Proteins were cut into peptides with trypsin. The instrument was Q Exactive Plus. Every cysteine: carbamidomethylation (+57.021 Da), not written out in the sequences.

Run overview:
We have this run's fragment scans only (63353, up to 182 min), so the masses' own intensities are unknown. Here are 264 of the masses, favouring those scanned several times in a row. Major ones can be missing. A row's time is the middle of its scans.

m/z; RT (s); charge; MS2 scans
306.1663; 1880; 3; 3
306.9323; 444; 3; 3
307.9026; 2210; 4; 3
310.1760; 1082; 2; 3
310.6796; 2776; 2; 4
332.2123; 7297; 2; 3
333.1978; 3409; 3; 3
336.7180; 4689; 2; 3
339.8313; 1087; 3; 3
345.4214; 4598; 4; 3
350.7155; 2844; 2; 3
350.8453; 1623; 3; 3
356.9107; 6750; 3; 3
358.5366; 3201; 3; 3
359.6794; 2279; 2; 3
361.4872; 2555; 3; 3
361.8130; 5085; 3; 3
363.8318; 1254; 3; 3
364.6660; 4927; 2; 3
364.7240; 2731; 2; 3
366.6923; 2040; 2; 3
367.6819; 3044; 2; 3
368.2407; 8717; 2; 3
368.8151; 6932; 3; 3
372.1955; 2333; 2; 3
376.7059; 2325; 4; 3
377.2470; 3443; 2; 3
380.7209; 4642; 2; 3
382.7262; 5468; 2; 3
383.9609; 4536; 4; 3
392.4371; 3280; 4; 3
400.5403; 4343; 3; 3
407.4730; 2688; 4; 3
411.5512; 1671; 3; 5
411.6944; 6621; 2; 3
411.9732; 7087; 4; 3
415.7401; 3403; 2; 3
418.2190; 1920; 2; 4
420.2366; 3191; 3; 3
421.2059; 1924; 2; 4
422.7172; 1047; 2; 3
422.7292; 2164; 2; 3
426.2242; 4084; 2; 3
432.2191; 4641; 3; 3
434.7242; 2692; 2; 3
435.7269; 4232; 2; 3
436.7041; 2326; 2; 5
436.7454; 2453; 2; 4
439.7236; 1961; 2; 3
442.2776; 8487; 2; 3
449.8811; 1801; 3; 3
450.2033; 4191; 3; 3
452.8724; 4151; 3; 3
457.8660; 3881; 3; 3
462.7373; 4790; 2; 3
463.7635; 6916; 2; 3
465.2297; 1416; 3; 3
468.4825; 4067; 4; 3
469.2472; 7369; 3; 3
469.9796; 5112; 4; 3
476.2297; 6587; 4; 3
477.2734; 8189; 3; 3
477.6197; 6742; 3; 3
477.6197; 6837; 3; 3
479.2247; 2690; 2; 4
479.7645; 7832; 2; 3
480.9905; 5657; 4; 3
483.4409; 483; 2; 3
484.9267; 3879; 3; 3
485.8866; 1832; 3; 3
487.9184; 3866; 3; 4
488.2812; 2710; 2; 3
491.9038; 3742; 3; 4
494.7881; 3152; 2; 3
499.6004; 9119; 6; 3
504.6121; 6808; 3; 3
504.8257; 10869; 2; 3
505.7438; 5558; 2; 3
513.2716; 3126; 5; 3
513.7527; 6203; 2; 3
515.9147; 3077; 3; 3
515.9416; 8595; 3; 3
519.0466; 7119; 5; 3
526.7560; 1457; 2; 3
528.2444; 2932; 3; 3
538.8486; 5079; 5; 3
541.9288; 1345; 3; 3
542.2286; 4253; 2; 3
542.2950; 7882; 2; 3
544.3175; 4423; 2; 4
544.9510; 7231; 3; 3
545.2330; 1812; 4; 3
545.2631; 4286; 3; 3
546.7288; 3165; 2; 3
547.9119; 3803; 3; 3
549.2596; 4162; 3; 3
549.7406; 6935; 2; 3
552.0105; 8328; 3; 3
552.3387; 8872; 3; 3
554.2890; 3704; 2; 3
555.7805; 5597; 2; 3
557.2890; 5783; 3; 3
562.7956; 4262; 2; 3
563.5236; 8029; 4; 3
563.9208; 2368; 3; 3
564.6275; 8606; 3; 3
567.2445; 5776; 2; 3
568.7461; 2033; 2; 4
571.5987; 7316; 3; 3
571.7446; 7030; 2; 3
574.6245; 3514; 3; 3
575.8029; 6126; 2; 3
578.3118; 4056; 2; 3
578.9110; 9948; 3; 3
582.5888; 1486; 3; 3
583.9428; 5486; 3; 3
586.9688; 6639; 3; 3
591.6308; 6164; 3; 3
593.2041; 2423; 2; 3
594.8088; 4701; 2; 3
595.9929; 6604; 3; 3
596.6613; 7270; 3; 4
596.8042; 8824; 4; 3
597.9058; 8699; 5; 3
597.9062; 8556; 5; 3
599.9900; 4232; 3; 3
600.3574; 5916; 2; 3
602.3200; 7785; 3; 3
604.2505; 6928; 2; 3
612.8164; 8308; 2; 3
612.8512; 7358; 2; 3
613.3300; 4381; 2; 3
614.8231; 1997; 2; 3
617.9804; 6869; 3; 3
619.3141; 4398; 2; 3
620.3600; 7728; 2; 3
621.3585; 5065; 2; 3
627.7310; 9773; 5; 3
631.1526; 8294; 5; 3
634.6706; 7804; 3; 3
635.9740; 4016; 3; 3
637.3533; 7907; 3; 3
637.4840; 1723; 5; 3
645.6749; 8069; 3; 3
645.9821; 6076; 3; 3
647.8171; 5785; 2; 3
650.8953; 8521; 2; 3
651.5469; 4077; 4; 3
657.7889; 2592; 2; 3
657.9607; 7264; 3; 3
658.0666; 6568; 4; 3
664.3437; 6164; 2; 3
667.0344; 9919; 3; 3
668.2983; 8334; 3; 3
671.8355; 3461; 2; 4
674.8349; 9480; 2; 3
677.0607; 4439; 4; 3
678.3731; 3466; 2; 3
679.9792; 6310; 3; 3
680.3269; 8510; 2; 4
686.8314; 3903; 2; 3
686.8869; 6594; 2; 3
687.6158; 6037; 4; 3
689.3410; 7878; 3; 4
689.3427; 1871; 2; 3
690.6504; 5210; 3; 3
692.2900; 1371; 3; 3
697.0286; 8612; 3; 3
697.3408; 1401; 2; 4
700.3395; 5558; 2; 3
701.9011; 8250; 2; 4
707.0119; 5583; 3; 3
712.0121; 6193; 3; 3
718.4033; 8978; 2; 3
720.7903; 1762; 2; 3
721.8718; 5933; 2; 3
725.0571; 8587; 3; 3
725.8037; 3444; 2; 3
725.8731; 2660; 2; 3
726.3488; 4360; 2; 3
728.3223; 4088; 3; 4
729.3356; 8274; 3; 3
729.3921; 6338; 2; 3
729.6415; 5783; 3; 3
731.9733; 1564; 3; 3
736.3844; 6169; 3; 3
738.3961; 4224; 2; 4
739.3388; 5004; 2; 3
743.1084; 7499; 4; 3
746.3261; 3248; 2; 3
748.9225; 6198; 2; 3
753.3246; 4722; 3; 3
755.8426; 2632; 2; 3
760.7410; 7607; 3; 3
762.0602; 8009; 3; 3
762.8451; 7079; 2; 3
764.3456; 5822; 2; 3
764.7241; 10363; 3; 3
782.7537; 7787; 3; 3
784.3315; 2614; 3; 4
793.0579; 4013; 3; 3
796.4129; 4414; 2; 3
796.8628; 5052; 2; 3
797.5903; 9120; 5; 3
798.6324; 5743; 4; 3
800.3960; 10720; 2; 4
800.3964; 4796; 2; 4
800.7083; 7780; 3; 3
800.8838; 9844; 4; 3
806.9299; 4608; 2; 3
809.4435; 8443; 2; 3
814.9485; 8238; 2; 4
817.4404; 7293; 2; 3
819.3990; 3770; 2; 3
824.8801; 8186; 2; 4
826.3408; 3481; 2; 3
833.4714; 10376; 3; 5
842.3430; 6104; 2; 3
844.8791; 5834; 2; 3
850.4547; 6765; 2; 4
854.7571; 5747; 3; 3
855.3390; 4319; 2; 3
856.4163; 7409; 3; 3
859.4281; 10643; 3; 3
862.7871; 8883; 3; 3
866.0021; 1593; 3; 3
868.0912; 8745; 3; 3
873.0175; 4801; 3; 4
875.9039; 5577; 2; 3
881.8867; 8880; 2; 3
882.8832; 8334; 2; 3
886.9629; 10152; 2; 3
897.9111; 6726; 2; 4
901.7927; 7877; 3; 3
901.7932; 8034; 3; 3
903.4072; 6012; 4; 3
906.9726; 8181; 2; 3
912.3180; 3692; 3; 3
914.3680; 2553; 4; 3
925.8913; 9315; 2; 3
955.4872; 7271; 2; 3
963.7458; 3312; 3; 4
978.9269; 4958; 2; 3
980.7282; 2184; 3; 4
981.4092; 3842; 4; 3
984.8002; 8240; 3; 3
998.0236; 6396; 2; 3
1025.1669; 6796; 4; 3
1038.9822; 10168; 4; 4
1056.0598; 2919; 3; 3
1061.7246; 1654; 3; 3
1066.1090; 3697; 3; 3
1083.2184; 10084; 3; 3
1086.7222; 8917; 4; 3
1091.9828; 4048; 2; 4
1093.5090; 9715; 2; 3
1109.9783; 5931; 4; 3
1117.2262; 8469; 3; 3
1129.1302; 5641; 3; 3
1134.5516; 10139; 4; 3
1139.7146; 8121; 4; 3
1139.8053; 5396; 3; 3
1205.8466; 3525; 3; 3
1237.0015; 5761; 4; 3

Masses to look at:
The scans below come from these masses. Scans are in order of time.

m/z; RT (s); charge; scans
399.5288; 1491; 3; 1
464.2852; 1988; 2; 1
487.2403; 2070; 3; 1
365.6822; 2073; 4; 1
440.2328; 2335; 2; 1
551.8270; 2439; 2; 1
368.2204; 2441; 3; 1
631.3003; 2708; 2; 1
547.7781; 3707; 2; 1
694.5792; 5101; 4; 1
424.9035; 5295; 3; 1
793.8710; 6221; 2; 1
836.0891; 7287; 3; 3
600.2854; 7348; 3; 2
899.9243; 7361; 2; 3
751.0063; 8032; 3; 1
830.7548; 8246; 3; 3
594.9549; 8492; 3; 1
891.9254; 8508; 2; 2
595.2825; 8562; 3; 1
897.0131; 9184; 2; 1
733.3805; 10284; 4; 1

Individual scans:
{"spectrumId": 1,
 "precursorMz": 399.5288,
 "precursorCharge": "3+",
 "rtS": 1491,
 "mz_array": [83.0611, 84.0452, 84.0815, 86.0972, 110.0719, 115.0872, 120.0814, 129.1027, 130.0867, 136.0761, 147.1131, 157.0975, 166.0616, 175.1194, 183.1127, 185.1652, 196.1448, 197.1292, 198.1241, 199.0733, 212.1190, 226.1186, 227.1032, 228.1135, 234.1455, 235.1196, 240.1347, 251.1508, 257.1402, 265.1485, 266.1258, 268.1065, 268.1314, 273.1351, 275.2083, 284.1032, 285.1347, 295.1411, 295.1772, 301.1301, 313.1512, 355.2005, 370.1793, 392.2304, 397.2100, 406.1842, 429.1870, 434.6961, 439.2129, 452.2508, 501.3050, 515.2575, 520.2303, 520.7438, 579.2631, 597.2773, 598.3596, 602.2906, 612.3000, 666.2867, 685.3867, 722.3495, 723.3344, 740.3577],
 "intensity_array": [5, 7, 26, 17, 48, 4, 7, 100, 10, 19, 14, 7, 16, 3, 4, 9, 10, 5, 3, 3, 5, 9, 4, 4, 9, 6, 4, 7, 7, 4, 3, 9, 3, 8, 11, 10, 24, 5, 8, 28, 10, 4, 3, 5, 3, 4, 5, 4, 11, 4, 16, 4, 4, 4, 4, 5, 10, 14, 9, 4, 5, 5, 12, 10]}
Explained peaks:
a2	129.1027
imm H	110.0719
int YH	301.1301
imm K-NH3	84.0815
imm Y	136.0761
y1	147.1131
y7-NH3	723.3344
y8++	439.2129
y1-NH3	130.0867
y7	740.3577
y6	612.3000
y2	234.1455
int YH-CO	273.1351
b2	157.0975
imm Q-NH3	84.0452
int YHQ	429.1870
y7-H2O	722.3495
y9++	520.7438
int HQ	266.1258
y3	397.2100
Hits:
1) GVYHQGGTYSK (prob. 99%)

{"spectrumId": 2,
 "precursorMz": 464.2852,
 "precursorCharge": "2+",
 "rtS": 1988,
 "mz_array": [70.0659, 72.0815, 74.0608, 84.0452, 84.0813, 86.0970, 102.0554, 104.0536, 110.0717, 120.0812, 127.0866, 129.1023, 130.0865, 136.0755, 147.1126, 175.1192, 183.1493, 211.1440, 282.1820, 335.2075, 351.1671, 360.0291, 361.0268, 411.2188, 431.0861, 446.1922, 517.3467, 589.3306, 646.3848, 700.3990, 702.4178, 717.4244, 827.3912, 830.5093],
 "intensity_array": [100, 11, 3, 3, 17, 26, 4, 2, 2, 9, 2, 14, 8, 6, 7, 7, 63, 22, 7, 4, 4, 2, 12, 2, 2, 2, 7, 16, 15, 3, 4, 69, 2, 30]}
Explained peaks:
imm P	70.0659
y6	717.4244
a2	183.1493
y7	830.5093
imm L/I	86.0970
b2	211.1440
imm K-NH3	84.0813
y5	646.3848
y1-H2O	129.1023
y1-NH3	130.0865
y1	147.1126
y4	517.3467
b3	282.1820
imm E	102.0554
imm E-H2O	84.0452
imm T	74.0608
y6-NH3	700.3990
b4	411.2188
Hits:
1) PLAETIRK (prob. 99%)

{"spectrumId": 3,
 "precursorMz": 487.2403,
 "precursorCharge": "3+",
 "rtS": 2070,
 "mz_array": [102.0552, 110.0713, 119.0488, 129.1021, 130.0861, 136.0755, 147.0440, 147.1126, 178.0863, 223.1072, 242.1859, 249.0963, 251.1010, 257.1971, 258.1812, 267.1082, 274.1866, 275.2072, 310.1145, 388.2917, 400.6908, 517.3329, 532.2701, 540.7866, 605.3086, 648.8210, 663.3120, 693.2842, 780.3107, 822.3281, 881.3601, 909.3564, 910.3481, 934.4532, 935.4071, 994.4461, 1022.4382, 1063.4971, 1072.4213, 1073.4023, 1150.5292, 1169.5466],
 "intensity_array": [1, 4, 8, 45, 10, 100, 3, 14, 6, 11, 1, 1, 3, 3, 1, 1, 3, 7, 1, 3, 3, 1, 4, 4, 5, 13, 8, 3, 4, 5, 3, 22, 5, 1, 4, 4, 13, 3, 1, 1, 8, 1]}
Explained peaks:
imm Y	136.0755
y1-H2O	129.1021
y1	147.1126
y10++	648.8210
a2	223.1072
y1-NH3	130.0861
y2	275.2072
y9++	605.3086
y8-NH3++	532.2701
y8++	540.7866
y3	388.2917
y2-H2O	257.1971
b2	251.1010
b8	1072.4213
int IK	242.1859
imm E	102.0552
y4	517.3329
y2-NH3	258.1812
Hits:
1) YSEDRYEEIKK (prob. 99%)

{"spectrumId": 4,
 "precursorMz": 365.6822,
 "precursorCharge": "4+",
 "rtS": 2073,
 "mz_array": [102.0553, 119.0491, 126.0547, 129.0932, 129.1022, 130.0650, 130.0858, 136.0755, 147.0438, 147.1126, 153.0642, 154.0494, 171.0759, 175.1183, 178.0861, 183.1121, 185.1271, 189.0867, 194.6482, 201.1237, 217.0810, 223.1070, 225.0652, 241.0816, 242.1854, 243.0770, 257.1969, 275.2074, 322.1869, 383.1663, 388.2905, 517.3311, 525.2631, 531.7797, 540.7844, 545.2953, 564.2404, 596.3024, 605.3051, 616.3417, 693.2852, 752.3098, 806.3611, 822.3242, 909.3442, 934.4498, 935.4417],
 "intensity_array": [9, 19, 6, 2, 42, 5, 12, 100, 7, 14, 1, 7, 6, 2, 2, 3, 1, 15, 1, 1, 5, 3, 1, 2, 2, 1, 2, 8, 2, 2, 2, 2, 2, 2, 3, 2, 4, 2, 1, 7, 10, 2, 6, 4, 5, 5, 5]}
The same neutral mass as scan 3, at another charge and at about the same time. The peaks in common include scan 3's y1, y2, y3, y4, y8++ and y9++.
Explained peaks:
imm Y	136.0755
y1-H2O	129.1022
int SE-CO	189.0867
y1	147.1126
y1-NH3	130.0858
imm E	102.0553
y2	275.2074
int SE	217.0810
int EDRY	564.2404
y8++	540.7844
a2	223.1070
y2-H2O	257.1969
y3	388.2905
int IK	242.1854
y4	517.3311
y8-H2O++	531.7797
y9-H2O++	596.3024
y9++	605.3051
y3++	194.6482
Hits:
1) YSEDRYEEIKK (prob. 99%)

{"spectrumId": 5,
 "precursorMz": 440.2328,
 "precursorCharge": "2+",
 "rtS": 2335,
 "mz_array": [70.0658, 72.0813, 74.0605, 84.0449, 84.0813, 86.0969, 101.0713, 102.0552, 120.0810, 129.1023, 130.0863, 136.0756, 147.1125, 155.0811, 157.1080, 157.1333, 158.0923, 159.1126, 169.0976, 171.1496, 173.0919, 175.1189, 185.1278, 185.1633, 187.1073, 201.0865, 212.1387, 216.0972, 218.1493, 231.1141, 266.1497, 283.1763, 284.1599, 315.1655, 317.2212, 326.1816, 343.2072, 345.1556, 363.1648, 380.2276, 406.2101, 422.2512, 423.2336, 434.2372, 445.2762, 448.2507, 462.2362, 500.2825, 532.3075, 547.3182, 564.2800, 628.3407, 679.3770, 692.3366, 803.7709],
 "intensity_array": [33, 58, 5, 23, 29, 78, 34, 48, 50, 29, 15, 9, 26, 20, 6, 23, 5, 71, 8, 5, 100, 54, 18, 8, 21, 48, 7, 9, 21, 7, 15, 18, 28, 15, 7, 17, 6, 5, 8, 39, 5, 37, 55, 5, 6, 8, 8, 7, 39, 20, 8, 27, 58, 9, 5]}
Explained peaks:
a2	173.0919
y6	679.3770
imm V	72.0813
imm F	120.0810
b2	201.0865
imm E	102.0552
y5	532.3075
imm Q	101.0713
y1-H2O	129.1023
imm K-NH3	84.0813
y1	147.1125
imm E-H2O	84.0449
y2	218.1493
int SQV	315.1655
y1-NH3	130.0863
int FSQV	462.2362
int FSQ	363.1648
y3	317.2212
y4	445.2762
int FSQ-H2O	345.1556
Hits:
1) AEFSQVAK (prob. 99%)

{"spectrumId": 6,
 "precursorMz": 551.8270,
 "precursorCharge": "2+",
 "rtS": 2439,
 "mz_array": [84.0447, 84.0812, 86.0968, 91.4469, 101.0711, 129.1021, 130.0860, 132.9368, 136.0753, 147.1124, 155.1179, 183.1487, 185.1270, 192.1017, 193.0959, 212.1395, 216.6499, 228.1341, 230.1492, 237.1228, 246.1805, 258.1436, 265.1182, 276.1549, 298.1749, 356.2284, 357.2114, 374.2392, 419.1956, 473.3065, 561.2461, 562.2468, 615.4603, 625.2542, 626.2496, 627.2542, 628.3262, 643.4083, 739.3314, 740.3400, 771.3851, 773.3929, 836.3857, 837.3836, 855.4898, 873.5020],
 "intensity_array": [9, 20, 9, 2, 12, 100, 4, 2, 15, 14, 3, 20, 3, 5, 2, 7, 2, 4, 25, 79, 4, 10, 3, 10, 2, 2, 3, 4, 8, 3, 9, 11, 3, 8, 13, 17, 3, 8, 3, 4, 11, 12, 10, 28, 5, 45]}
Explained peaks:
y1-H2O	129.1021
y8	873.5020
b2	230.1492
imm K-NH3	84.0812
y1	147.1124
imm Q	101.0711
imm L/I	86.0968
imm E-H2O	84.0447
y6	643.4083
b2-H2O	212.1395
y8-H2O	855.4898
y3	374.2392
y2	246.1805
y1-NH3	130.0860
y3-NH3	357.2114
y4	473.3065
y3-H2O	356.2284
Hits:
1) TKTEGLVQVK (prob. 99%)

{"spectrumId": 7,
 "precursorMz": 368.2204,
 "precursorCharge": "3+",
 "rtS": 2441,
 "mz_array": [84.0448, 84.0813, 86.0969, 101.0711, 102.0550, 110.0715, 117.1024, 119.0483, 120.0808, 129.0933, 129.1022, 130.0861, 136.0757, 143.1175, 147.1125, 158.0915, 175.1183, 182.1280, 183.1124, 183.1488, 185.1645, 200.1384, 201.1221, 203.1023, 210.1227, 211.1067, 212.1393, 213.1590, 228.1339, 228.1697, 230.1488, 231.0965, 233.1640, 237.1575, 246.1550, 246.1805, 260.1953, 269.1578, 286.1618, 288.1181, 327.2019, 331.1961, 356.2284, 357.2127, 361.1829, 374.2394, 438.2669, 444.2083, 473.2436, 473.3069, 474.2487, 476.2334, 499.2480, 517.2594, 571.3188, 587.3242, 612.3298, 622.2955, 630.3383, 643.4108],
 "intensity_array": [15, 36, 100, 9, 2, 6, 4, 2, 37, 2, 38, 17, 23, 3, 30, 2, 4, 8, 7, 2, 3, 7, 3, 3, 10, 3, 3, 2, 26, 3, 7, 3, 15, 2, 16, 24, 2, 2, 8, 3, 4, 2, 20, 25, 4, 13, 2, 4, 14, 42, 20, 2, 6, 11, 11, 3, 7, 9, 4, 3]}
Same neutral mass as scan 6, at another charge and at about the same time. Recurring here: that scan's b2, y1, y2, y3, y4 and y6.
Explained peaks:
imm L/I	86.0969
y4	473.3069
y1-H2O	129.1022
imm K-NH3	84.0813
y1	147.1125
int VQ	228.1339
y3-NH3	357.2127
y2	246.1805
y3-H2O	356.2284
y1-NH3	130.0861
imm E-H2O	84.0448
y3	374.2394
b5	517.2594
imm Q	101.0711
int VQ-CO	200.1384
b2	230.1488
b6-H2O	612.3298
b5-H2O	499.2480
b6	630.3383
int VQV	327.2019
int LV-CO	185.1645
int TE-CO	203.1023
y2-H2O	228.1697
int TEG	288.1181
y6	643.4108
int TE	231.0965
b2-H2O	212.1393
y4++	237.1575
int LV	213.1590
imm E	102.0550
b3	331.1961
Hits:
1) TKTEGLVQVK (prob. 99%)

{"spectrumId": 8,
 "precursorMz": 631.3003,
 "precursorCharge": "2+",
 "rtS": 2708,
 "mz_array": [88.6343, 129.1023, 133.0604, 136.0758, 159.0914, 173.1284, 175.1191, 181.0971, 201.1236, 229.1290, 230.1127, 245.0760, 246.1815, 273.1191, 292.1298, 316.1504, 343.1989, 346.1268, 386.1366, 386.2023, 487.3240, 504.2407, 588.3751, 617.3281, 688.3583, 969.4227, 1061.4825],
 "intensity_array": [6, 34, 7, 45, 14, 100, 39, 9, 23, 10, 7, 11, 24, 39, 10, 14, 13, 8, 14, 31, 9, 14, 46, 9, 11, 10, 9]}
Explained peaks:
a2	173.1284
b2	201.1236
b3	316.1504
y4	504.2407
y6	688.3583
y5	617.3281
y9	1061.4825
y1	133.0604
Hits:
1) SLDEEAIKENN (prob. 99%)

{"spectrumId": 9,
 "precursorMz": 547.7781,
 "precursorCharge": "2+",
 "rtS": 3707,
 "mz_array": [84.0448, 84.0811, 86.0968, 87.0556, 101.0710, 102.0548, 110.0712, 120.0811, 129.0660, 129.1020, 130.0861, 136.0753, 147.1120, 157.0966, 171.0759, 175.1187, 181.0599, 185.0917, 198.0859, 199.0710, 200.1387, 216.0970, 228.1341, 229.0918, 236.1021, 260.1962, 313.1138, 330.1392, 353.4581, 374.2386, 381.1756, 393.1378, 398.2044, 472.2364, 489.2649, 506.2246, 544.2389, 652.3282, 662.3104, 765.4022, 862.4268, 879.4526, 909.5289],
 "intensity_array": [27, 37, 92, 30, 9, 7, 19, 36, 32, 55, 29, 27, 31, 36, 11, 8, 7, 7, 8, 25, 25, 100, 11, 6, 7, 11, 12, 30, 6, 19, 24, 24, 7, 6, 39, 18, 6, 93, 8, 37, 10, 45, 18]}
Explained peaks:
b2	216.0970
y5	652.3282
imm L/I	86.0968
y1-H2O	129.1020
y7	879.4526
y4	489.2649
imm K-NH3	84.0811
y1	147.1120
imm N	87.0556
b3	330.1392
y1-NH3	130.0861
imm Y	136.0753
b2-NH3	199.0710
int NI-CO	200.1387
int YDN	393.1378
y3	374.2386
int NIYD	506.2246
b3-NH3	313.1138
y2	260.1962
int NI	228.1341
y7-NH3	862.4268
b2-H2O	198.0859
y4-NH3	472.2364
int NN	229.0918
Hits:
1) TNNIYDNLK (prob. 99%)

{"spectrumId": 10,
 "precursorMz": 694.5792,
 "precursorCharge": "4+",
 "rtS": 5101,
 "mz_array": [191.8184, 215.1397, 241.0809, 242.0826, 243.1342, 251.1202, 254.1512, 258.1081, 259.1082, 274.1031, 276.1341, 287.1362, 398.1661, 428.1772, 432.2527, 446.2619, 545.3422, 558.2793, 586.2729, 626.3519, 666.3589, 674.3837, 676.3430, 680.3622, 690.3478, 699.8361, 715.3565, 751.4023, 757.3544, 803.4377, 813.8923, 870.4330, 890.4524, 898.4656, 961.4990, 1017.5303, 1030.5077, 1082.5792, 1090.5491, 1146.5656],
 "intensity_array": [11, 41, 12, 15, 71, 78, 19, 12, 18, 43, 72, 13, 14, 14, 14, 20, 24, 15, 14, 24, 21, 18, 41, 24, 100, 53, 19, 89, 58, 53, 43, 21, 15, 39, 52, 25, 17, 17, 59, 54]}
Explained peaks:
b2	276.1341
y9	1090.5491
y13++	757.3544
y6	803.4377
y12++	699.8361
y8	961.4990
int SAD	274.1031
y14++	813.8923
y4	545.3422
y15++	870.4330
b2-NH3	259.1082
y5	674.3837
y7	890.4524
y3	432.2527
int QSA	287.1362
int ADA	258.1081
Hits:
1) FQSADATGQELLDGNHEASEEIREK with an M+1 precursor (prob. 99%)

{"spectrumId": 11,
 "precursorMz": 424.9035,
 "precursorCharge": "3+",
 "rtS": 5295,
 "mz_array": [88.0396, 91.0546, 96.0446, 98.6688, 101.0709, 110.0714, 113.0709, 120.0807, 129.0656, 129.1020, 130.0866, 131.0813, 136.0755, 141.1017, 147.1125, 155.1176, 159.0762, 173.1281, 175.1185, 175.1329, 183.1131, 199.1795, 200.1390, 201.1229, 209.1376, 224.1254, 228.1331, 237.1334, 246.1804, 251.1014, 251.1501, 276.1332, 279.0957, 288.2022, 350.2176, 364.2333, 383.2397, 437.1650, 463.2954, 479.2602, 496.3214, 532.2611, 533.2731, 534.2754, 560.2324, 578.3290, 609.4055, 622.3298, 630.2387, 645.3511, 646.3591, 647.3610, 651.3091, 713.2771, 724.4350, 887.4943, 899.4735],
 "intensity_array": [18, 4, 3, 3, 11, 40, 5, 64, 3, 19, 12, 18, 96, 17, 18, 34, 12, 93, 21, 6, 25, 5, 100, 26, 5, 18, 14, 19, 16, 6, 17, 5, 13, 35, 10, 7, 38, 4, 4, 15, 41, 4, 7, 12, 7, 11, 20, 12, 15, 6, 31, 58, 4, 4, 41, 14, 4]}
Explained peaks:
a2	200.1390
imm Y	136.0755
y6	724.4350
y4	496.3214
imm H	110.0714
y3	383.2397
y5	609.4055
y1-H2O	129.1020
imm D	88.0396
y1	147.1125
y2	246.1804
int DIIH	479.2602
b2	228.1331
y7	887.4943
y1-NH3	130.0866
int IHV	350.2176
int IIH	364.2333
int GTYD	437.1650
Hits:
1) NIGTYDIIHVK (prob. 99%)

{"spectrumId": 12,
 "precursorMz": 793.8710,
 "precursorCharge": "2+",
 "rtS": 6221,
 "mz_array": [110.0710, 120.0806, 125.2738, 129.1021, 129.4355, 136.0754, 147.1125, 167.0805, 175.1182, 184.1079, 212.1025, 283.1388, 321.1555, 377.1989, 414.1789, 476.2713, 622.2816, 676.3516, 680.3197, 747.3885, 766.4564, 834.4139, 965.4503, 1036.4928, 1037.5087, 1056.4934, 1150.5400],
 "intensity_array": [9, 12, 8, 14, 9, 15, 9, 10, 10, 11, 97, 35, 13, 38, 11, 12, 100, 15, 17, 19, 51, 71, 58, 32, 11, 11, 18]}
Explained peaks:
b6	622.2816
int PN	212.1025
y8	834.4139
y9	965.4503
y3	377.1989
int PNA	283.1388
y10	1036.4928
y7	747.3885
y11	1150.5400
y6	676.3516
y1-H2O	129.1021
y4	476.2713
int PN-CO	184.1079
int PNAM	414.1789
y1	147.1125
Hits:
1) [Gln->pyro-Glu]-QDLPNAMSAAEVTEK (prob. 98%)

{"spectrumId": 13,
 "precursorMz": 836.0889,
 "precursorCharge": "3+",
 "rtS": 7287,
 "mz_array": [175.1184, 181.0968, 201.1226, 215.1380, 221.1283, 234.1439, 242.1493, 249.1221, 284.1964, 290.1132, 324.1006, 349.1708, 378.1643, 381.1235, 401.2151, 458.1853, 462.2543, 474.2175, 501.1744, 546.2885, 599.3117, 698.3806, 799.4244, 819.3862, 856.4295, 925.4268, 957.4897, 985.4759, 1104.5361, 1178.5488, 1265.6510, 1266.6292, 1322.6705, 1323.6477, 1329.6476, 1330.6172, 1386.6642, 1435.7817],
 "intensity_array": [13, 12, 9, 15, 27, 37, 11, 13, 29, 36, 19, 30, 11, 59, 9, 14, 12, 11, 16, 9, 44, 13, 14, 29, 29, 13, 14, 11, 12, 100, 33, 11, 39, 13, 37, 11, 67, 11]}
Explained peaks:
y13	1386.6642
y5	599.3117
y13-CH4SO	1322.6705
y2	234.1439
y12	1329.6476
y12-CH4SO	1265.6510
y3	349.1708
b3	284.1964
y7	799.4244
y9	957.4897
y6	698.3806
y4	462.2543
y10	1104.5361
int ALG	242.1493
int TFE	378.1643
Hits:
1) GLLTFETSSALGPQM[Oxidation]SATVHLDSK (prob. 90%)

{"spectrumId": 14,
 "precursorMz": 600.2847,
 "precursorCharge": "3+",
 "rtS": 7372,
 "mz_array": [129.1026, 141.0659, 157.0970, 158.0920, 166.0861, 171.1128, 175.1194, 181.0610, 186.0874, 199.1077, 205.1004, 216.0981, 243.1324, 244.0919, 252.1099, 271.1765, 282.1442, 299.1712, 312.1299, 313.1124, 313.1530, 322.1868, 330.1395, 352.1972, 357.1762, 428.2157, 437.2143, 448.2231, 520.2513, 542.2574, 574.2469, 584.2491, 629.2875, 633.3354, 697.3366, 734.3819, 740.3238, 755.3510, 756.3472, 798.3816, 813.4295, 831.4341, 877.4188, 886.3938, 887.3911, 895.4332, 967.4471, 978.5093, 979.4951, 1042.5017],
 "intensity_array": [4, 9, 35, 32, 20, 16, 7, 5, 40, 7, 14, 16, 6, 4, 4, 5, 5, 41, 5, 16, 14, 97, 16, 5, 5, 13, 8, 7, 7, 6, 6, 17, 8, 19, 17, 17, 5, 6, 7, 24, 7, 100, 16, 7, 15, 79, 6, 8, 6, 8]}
Explained peaks:
y7-CH4SO	831.4341
y2	322.1868
y7	895.4332
b3	299.1712
b2	186.0874
a2	158.0920
y6	798.3816
y5-CH4SO	633.3354
y4	584.2491
y6-CH4SO	734.3819
y5	697.3366
y7-H2O	877.4188
int SQ	216.0981
int PT-CO	171.1128
int NSQ	330.1395
b8-NH3	887.3911
b4	428.2157
y3	437.2143
y8-CH4SO	978.5093
b6	629.2875
y8	1042.5017
int PT	199.1077
y4-CH4SO	520.2513
y1	175.1194
y7++	448.2231
int LE	243.1324
b5	542.2574
int NSQ-H2O	312.1299
int LEN	357.1762
b3-NH3	282.1442
a3	271.1765
b7-NH3	740.3238
int EN	244.0919
Hits:
1) NALENSQFPTIM[Oxidation]DFR (prob. 99%)

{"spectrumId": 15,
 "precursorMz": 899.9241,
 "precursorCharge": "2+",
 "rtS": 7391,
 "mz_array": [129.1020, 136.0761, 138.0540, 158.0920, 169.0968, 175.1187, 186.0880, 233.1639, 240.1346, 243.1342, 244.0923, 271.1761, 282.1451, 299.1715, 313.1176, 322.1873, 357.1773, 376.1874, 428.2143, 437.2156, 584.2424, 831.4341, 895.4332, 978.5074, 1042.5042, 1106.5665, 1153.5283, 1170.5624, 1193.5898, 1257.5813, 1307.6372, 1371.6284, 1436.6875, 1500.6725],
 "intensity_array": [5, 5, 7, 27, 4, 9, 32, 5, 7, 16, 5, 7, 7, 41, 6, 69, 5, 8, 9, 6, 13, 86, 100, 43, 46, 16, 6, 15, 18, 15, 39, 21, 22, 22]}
Same neutral mass as scan 14, in a different charge state and at about the same time. Recurring here: scan 14's b3, b4, y1, y2, y3, y4, y7 and y8.
Explained peaks:
y7	895.4332
y7-CH4SO	831.4341
y2	322.1873
y8	1042.5042
y8-CH4SO	978.5074
b3	299.1715
y11-CH4SO	1307.6372
b2	186.0880
a2	158.0920
y12	1500.6725
y12-CH4SO	1436.6875
y11	1371.6284
y10-CH4SO	1193.5898
int LE	243.1342
y9-CH4SO	1106.5665
y10	1257.5813
y9	1170.5624
y4	584.2424
y1	175.1187
b4	428.2143
b3-NH3	282.1451
a3	271.1761
y3	437.2156
y9-NH3	1153.5283
int LEN	357.1773
int EN	244.0923
Hits:
1) NALENSQFPTIM[Oxidation]DFR (prob. 99%)

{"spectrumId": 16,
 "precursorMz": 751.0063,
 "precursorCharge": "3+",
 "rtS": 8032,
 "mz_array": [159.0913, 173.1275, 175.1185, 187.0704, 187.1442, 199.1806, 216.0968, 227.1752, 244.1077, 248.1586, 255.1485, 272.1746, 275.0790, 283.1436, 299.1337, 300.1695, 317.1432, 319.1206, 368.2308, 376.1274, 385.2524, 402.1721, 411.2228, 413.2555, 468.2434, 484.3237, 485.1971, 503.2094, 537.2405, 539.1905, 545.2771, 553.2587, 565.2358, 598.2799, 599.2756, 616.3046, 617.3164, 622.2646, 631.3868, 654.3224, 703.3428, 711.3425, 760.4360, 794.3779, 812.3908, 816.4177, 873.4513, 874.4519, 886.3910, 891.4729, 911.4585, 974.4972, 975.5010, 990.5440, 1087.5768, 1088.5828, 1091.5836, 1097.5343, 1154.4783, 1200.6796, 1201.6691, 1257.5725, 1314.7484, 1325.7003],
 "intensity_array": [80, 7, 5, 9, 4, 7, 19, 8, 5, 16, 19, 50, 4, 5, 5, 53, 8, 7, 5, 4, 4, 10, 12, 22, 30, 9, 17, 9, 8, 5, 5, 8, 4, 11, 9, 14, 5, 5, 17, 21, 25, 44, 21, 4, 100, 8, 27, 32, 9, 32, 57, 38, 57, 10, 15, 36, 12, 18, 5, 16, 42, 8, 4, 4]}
Explained peaks:
y7	812.3908
imm W	159.0913
y8	911.4585
y6	711.3425
y4	468.2434
y5	654.3224
y9	1097.5343
b5-H2O	485.1971
y2	248.1586
y3	411.2228
b6-H2O	598.2799
b2	187.0704
b5	503.2094
int TNT	317.1432
y10	1257.5725
int TNT-H2O	299.1337
int YTNC	539.1905
b10	1154.4783
int TNC	376.1274
y7-H2O	794.3779
Hits:
1) ADTNTIYTNCWVTGWGYTK (prob. 99%)
Probable co-eluting peptide: ESGEKEEHSFTVMEFVLPR, 3+, precursor 751.03. Ions: y1 175.1185, y3 385.2524, y4 484.3237, y5 631.3868, y6 760.4360, y7 891.4729, y8 990.5440, y9 1091.5836

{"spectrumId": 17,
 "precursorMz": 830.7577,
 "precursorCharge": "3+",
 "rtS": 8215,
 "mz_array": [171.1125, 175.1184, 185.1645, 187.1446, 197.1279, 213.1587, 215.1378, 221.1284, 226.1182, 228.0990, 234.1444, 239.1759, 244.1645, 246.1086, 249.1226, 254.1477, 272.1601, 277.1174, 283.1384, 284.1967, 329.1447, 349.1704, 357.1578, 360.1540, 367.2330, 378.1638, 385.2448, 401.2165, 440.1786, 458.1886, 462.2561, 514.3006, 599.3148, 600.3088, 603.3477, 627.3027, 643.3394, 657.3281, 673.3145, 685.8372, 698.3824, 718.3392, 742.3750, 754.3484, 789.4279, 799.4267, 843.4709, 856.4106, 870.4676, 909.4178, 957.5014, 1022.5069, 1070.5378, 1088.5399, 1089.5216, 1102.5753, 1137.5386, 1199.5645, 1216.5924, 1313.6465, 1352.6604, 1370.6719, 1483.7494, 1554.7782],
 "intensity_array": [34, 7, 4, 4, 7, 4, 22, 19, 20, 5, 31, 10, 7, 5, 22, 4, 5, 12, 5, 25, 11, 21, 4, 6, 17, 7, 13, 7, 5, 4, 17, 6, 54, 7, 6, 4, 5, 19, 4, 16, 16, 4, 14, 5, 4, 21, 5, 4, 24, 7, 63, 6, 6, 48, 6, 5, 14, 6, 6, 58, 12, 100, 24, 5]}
Relative to scan 13, the neutral mass is about 15.99 Da lighter. The peaks in common include that scan's b3, y2, y3, y4, y5, y6, y7 and y9. Shifted by that mass: scan 13's y10 to 1088.5399, y12 to 1313.6465, y13 to 1370.6719.
Explained peaks:
y13	1370.6719
y9	957.5014
y12	1313.6465
y5	599.3148
y10	1088.5399
b2	171.1125
y2	234.1444
b3	284.1967
y14	1483.7494
y8	870.4676
int TF	249.1226
int LT	215.1378
y7	799.4267
y3	349.1704
int PQ	226.1182
y12++	657.3281
int TF-CO	221.1284
y4	462.2561
b4-H2O	367.2330
y6	698.3824
y13++	685.8372
y14++	742.3750
b4	385.2448
y13-H2O	1352.6604
int FE	277.1174
int TFE	378.1638
int LT-H2O	197.1279
int TFE-H2O	360.1540
y11	1216.5924
b5-H2O	514.3006
y10-H2O	1070.5378
y11-NH3	1199.5645
b6-H2O	643.3394
int GPQ	283.1384
int SSA-H2O	228.0990
b11-H2O	1102.5753
y15	1554.7782
int SAL	272.1601
int SSA	246.1086
int LT-CO	187.1446
int SAL-H2O	254.1477
int PQM	357.1578
y17-NH3++	856.4106
Hits:
1) GLLTFETSSALGPQMSATVHLDSK (prob. 99%)

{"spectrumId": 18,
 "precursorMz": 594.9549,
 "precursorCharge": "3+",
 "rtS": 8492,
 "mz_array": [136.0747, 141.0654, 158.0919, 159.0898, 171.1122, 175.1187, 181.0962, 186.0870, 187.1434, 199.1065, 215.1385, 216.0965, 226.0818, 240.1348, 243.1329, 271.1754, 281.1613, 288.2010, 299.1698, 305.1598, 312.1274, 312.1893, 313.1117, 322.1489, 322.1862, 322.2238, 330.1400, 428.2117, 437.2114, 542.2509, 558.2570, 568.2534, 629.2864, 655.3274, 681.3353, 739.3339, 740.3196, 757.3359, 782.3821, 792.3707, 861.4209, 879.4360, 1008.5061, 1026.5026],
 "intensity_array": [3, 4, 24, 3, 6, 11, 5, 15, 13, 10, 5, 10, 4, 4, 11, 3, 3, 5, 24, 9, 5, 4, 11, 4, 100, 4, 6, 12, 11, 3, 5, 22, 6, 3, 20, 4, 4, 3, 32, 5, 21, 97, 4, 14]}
Relative to scan 14, this peptide measures about 15.99 Da lighter. The peaks in common include that scan's b2, b3, b4, b5, b6, y1, y2 and y3. Shifted by that mass: scan 14's y4 to 568.2534, y5 to 681.3353, y6 to 782.3821, y7 to 879.4360, y8 to 1026.5026.
Explained peaks:
y2	322.1862
y7	879.4360
y6	782.3821
b3	299.1698
a2	158.0919
y4	568.2534
y7-H2O	861.4209
y5	681.3353
b2	186.0870
y8	1026.5026
int TI-CO	187.1434
b4	428.2117
y1	175.1187
y3	437.2114
int LE	243.1329
int PT	199.1065
int SQ	216.0965
y2-NH3	305.1598
b6	629.2864
int PT-CO	171.1122
int NSQ	330.1400
int PT-H2O	181.0962
int PTIMD	558.2570
int TI	215.1385
int NSQ-H2O	312.1274
int PTI	312.1893
b7-NH3	740.3196
b7-H2O	739.3339
b5	542.2509
a3	271.1754
b7	757.3359
b3-H2O	281.1613
Hits:
1) NALENSQFPTIMDFR (prob. 99%)

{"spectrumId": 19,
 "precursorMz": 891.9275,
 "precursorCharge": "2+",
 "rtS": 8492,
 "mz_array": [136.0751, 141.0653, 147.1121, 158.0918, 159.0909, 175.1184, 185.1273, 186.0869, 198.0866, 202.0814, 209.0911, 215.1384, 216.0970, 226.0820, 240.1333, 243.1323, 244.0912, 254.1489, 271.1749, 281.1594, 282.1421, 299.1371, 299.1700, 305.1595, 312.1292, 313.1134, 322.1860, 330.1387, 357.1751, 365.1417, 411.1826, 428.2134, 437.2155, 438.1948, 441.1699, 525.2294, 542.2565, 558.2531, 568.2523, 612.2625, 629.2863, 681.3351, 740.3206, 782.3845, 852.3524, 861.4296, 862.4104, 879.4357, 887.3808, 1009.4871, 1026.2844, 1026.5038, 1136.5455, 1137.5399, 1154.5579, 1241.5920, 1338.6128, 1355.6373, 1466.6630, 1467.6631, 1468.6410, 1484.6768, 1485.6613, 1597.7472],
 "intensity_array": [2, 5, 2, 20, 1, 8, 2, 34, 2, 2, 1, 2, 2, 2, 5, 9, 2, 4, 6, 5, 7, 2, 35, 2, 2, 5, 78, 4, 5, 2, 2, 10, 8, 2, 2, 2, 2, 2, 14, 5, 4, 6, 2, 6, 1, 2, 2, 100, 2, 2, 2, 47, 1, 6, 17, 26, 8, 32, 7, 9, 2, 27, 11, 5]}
The same neutral mass as scan 18, at another charge and at about the same time. Recurring here: scan 18's y1, y2, y3, y4, y5, y6, y7 and y8.
Explained peaks:
y7	879.4357
y2	322.1860
y8	1026.5038
b3	299.1700
b2	186.0869
y11	1355.6373
y12	1484.6768
y10	1241.5920
a2	158.0918
y9	1154.5579
y4	568.2523
b4	428.2134
y12-NH3	1467.6631
int LE	243.1323
y1	175.1184
y11-NH3	1338.6128
y3	437.2155
b3-NH3	282.1421
y12-H2O	1466.6630
y6	782.3845
y9-NH3	1137.5399
a3	271.1749
y5	681.3351
b3-H2O	281.1594
y13	1597.7472
int LEN	357.1751
b6-NH3	612.2625
int NSQ	330.1387
b6	629.2863
y7-NH3	862.4104
int NSQ-H2O	312.1292
int PTIMD	558.2531
y7-H2O	861.4296
int SQ	216.0970
int AL	185.1273
b8-NH3	887.3808
int EN-H2O	226.0820
b4-NH3	411.1826
int TI	215.1384
int EN	244.0912
int NS	202.0814
b5	542.2565
b5-NH3	525.2294
int SQ-H2O	198.0866
y2-NH3	305.1595
b7-NH3	740.3206
y9-H2O	1136.5455
Hits:
1) NALENSQFPTIMDFR (prob. 99%)

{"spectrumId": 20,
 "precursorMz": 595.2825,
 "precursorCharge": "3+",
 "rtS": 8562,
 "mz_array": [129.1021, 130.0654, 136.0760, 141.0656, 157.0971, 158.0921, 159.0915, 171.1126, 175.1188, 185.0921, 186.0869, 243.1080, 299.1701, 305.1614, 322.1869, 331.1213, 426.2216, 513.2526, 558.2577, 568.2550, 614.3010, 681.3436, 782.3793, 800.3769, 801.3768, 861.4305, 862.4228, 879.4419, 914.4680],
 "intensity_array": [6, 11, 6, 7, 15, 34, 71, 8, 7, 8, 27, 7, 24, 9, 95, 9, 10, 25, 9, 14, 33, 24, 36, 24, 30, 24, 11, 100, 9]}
Relative to scan 18, this peptide measures about 0.98 Da heavier. Recurring here: that scan's b2, b3, y1, y2, y4, y5, y6 and y7.
Explained peaks:
y7	879.4419
y2	322.1869
y6	782.3793
a2	158.0921
b2	186.0869
y7-H2O	861.4305
b3	299.1701
y5	681.3436
y4	568.2550
y7-NH3	862.4228
int PTIMD	558.2577
y2-NH3	305.1614
y1	175.1188
Hits:
1) NALEN[Deamidated]SQFPTIMDFR (prob. 75%)
2) NALENSQ[Deamidated]FPTIMDFR (prob. 15%)

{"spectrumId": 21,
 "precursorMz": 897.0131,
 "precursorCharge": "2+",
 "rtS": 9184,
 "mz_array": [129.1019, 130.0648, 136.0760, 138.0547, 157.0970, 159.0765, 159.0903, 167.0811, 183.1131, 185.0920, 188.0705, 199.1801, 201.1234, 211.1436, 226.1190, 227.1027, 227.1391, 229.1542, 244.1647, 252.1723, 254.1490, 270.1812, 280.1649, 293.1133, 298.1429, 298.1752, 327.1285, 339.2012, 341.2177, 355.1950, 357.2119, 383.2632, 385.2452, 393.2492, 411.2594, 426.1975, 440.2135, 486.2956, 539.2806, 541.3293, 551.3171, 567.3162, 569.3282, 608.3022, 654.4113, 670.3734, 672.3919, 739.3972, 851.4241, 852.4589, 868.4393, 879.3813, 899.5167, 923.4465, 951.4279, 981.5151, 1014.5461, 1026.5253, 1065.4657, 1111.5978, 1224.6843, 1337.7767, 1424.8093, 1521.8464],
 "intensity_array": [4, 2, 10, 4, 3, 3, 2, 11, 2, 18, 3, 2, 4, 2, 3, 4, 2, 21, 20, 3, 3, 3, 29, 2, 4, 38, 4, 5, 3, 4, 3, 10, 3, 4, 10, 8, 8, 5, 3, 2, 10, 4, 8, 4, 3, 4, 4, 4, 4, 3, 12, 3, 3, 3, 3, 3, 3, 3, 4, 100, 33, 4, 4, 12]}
Explained peaks:
y10	1111.5978
int LPS	298.1752
y11	1224.6843
int LPS-H2O	280.1649
y2	244.1647
int PS	185.0920
y14	1521.8464
int PS-H2O	167.0811
int LPSI	411.2594
b6-H2O	551.3171
b6	569.3282
int LPDN	440.2135
y4	486.2956
int PDN	327.1285
y6	672.3919
int SI	201.1234
y1-H2O	129.1019
y3-H2O	355.1950
y12	1337.7767
y13	1424.8093
int EP	227.1027
y8	899.5167
y9	1014.5461
int PS-CO	157.0970
b2	159.0765
b3-H2O	254.1490
int LP	211.1436
int SI-H2O	183.1131
y2-NH3	227.1391
Hits:
1) TGLPSILPDNISVLEPK (prob. 90%)

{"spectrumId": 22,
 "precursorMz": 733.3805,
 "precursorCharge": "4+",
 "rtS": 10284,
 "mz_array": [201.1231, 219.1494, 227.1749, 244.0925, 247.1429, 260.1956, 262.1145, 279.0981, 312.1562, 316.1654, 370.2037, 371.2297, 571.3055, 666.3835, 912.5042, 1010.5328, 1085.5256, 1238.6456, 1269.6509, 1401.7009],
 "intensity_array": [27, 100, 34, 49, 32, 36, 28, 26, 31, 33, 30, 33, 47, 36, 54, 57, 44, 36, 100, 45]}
Explained peaks:
b11-H2O	1269.6509
y8	1010.5328
b8	912.5042
int QD	244.0925
b5	571.3055
y11	1401.7009
b6-H2O	666.3835
y2	260.1956
y10	1238.6456
b2	227.1749
y3-H2O	371.2297
int YD	279.0981
Hits:
1) IIQDTILDLFN[Deamidated]ELYDIENQHIELK (prob. 85%)
2) other (prob. 15%)

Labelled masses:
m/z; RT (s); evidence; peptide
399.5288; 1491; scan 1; GVYHQGGTYSK
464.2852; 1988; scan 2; PLAETIRK
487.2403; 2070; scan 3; YSEDRYEEIKK
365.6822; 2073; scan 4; YSEDRYEEIKK
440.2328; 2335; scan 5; AEFSQVAK
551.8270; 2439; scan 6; TKTEGLVQVK
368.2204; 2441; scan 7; TKTEGLVQVK
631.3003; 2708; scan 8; SLDEEAIKENN
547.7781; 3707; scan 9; TNNIYDNLK
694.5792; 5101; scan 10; FQSADATGQELLDGNHEASEEIREK with an M+1 precursor
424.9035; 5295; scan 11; NIGTYDIIHVK
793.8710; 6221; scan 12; [Gln->pyro-Glu]-QDLPNAMSAAEVTEK
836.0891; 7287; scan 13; GLLTFETSSALGPQM[Oxidation]SATVHLDSK
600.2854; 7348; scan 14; NALENSQFPTIM[Oxidation]DFR
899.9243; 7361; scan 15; NALENSQFPTIM[Oxidation]DFR
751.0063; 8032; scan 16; ADTNTIYTNCWVTGWGYTK
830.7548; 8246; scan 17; GLLTFETSSALGPQMSATVHLDSK
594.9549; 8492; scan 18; NALENSQFPTIMDFR
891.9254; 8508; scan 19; NALENSQFPTIMDFR
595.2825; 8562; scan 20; NALEN[Deamidated]SQFPTIMDFR (uncertain)
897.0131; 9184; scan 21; TGLPSILPDNISVLEPK
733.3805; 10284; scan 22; IIQDTILDLFN[Deamidated]ELYDIENQHIELK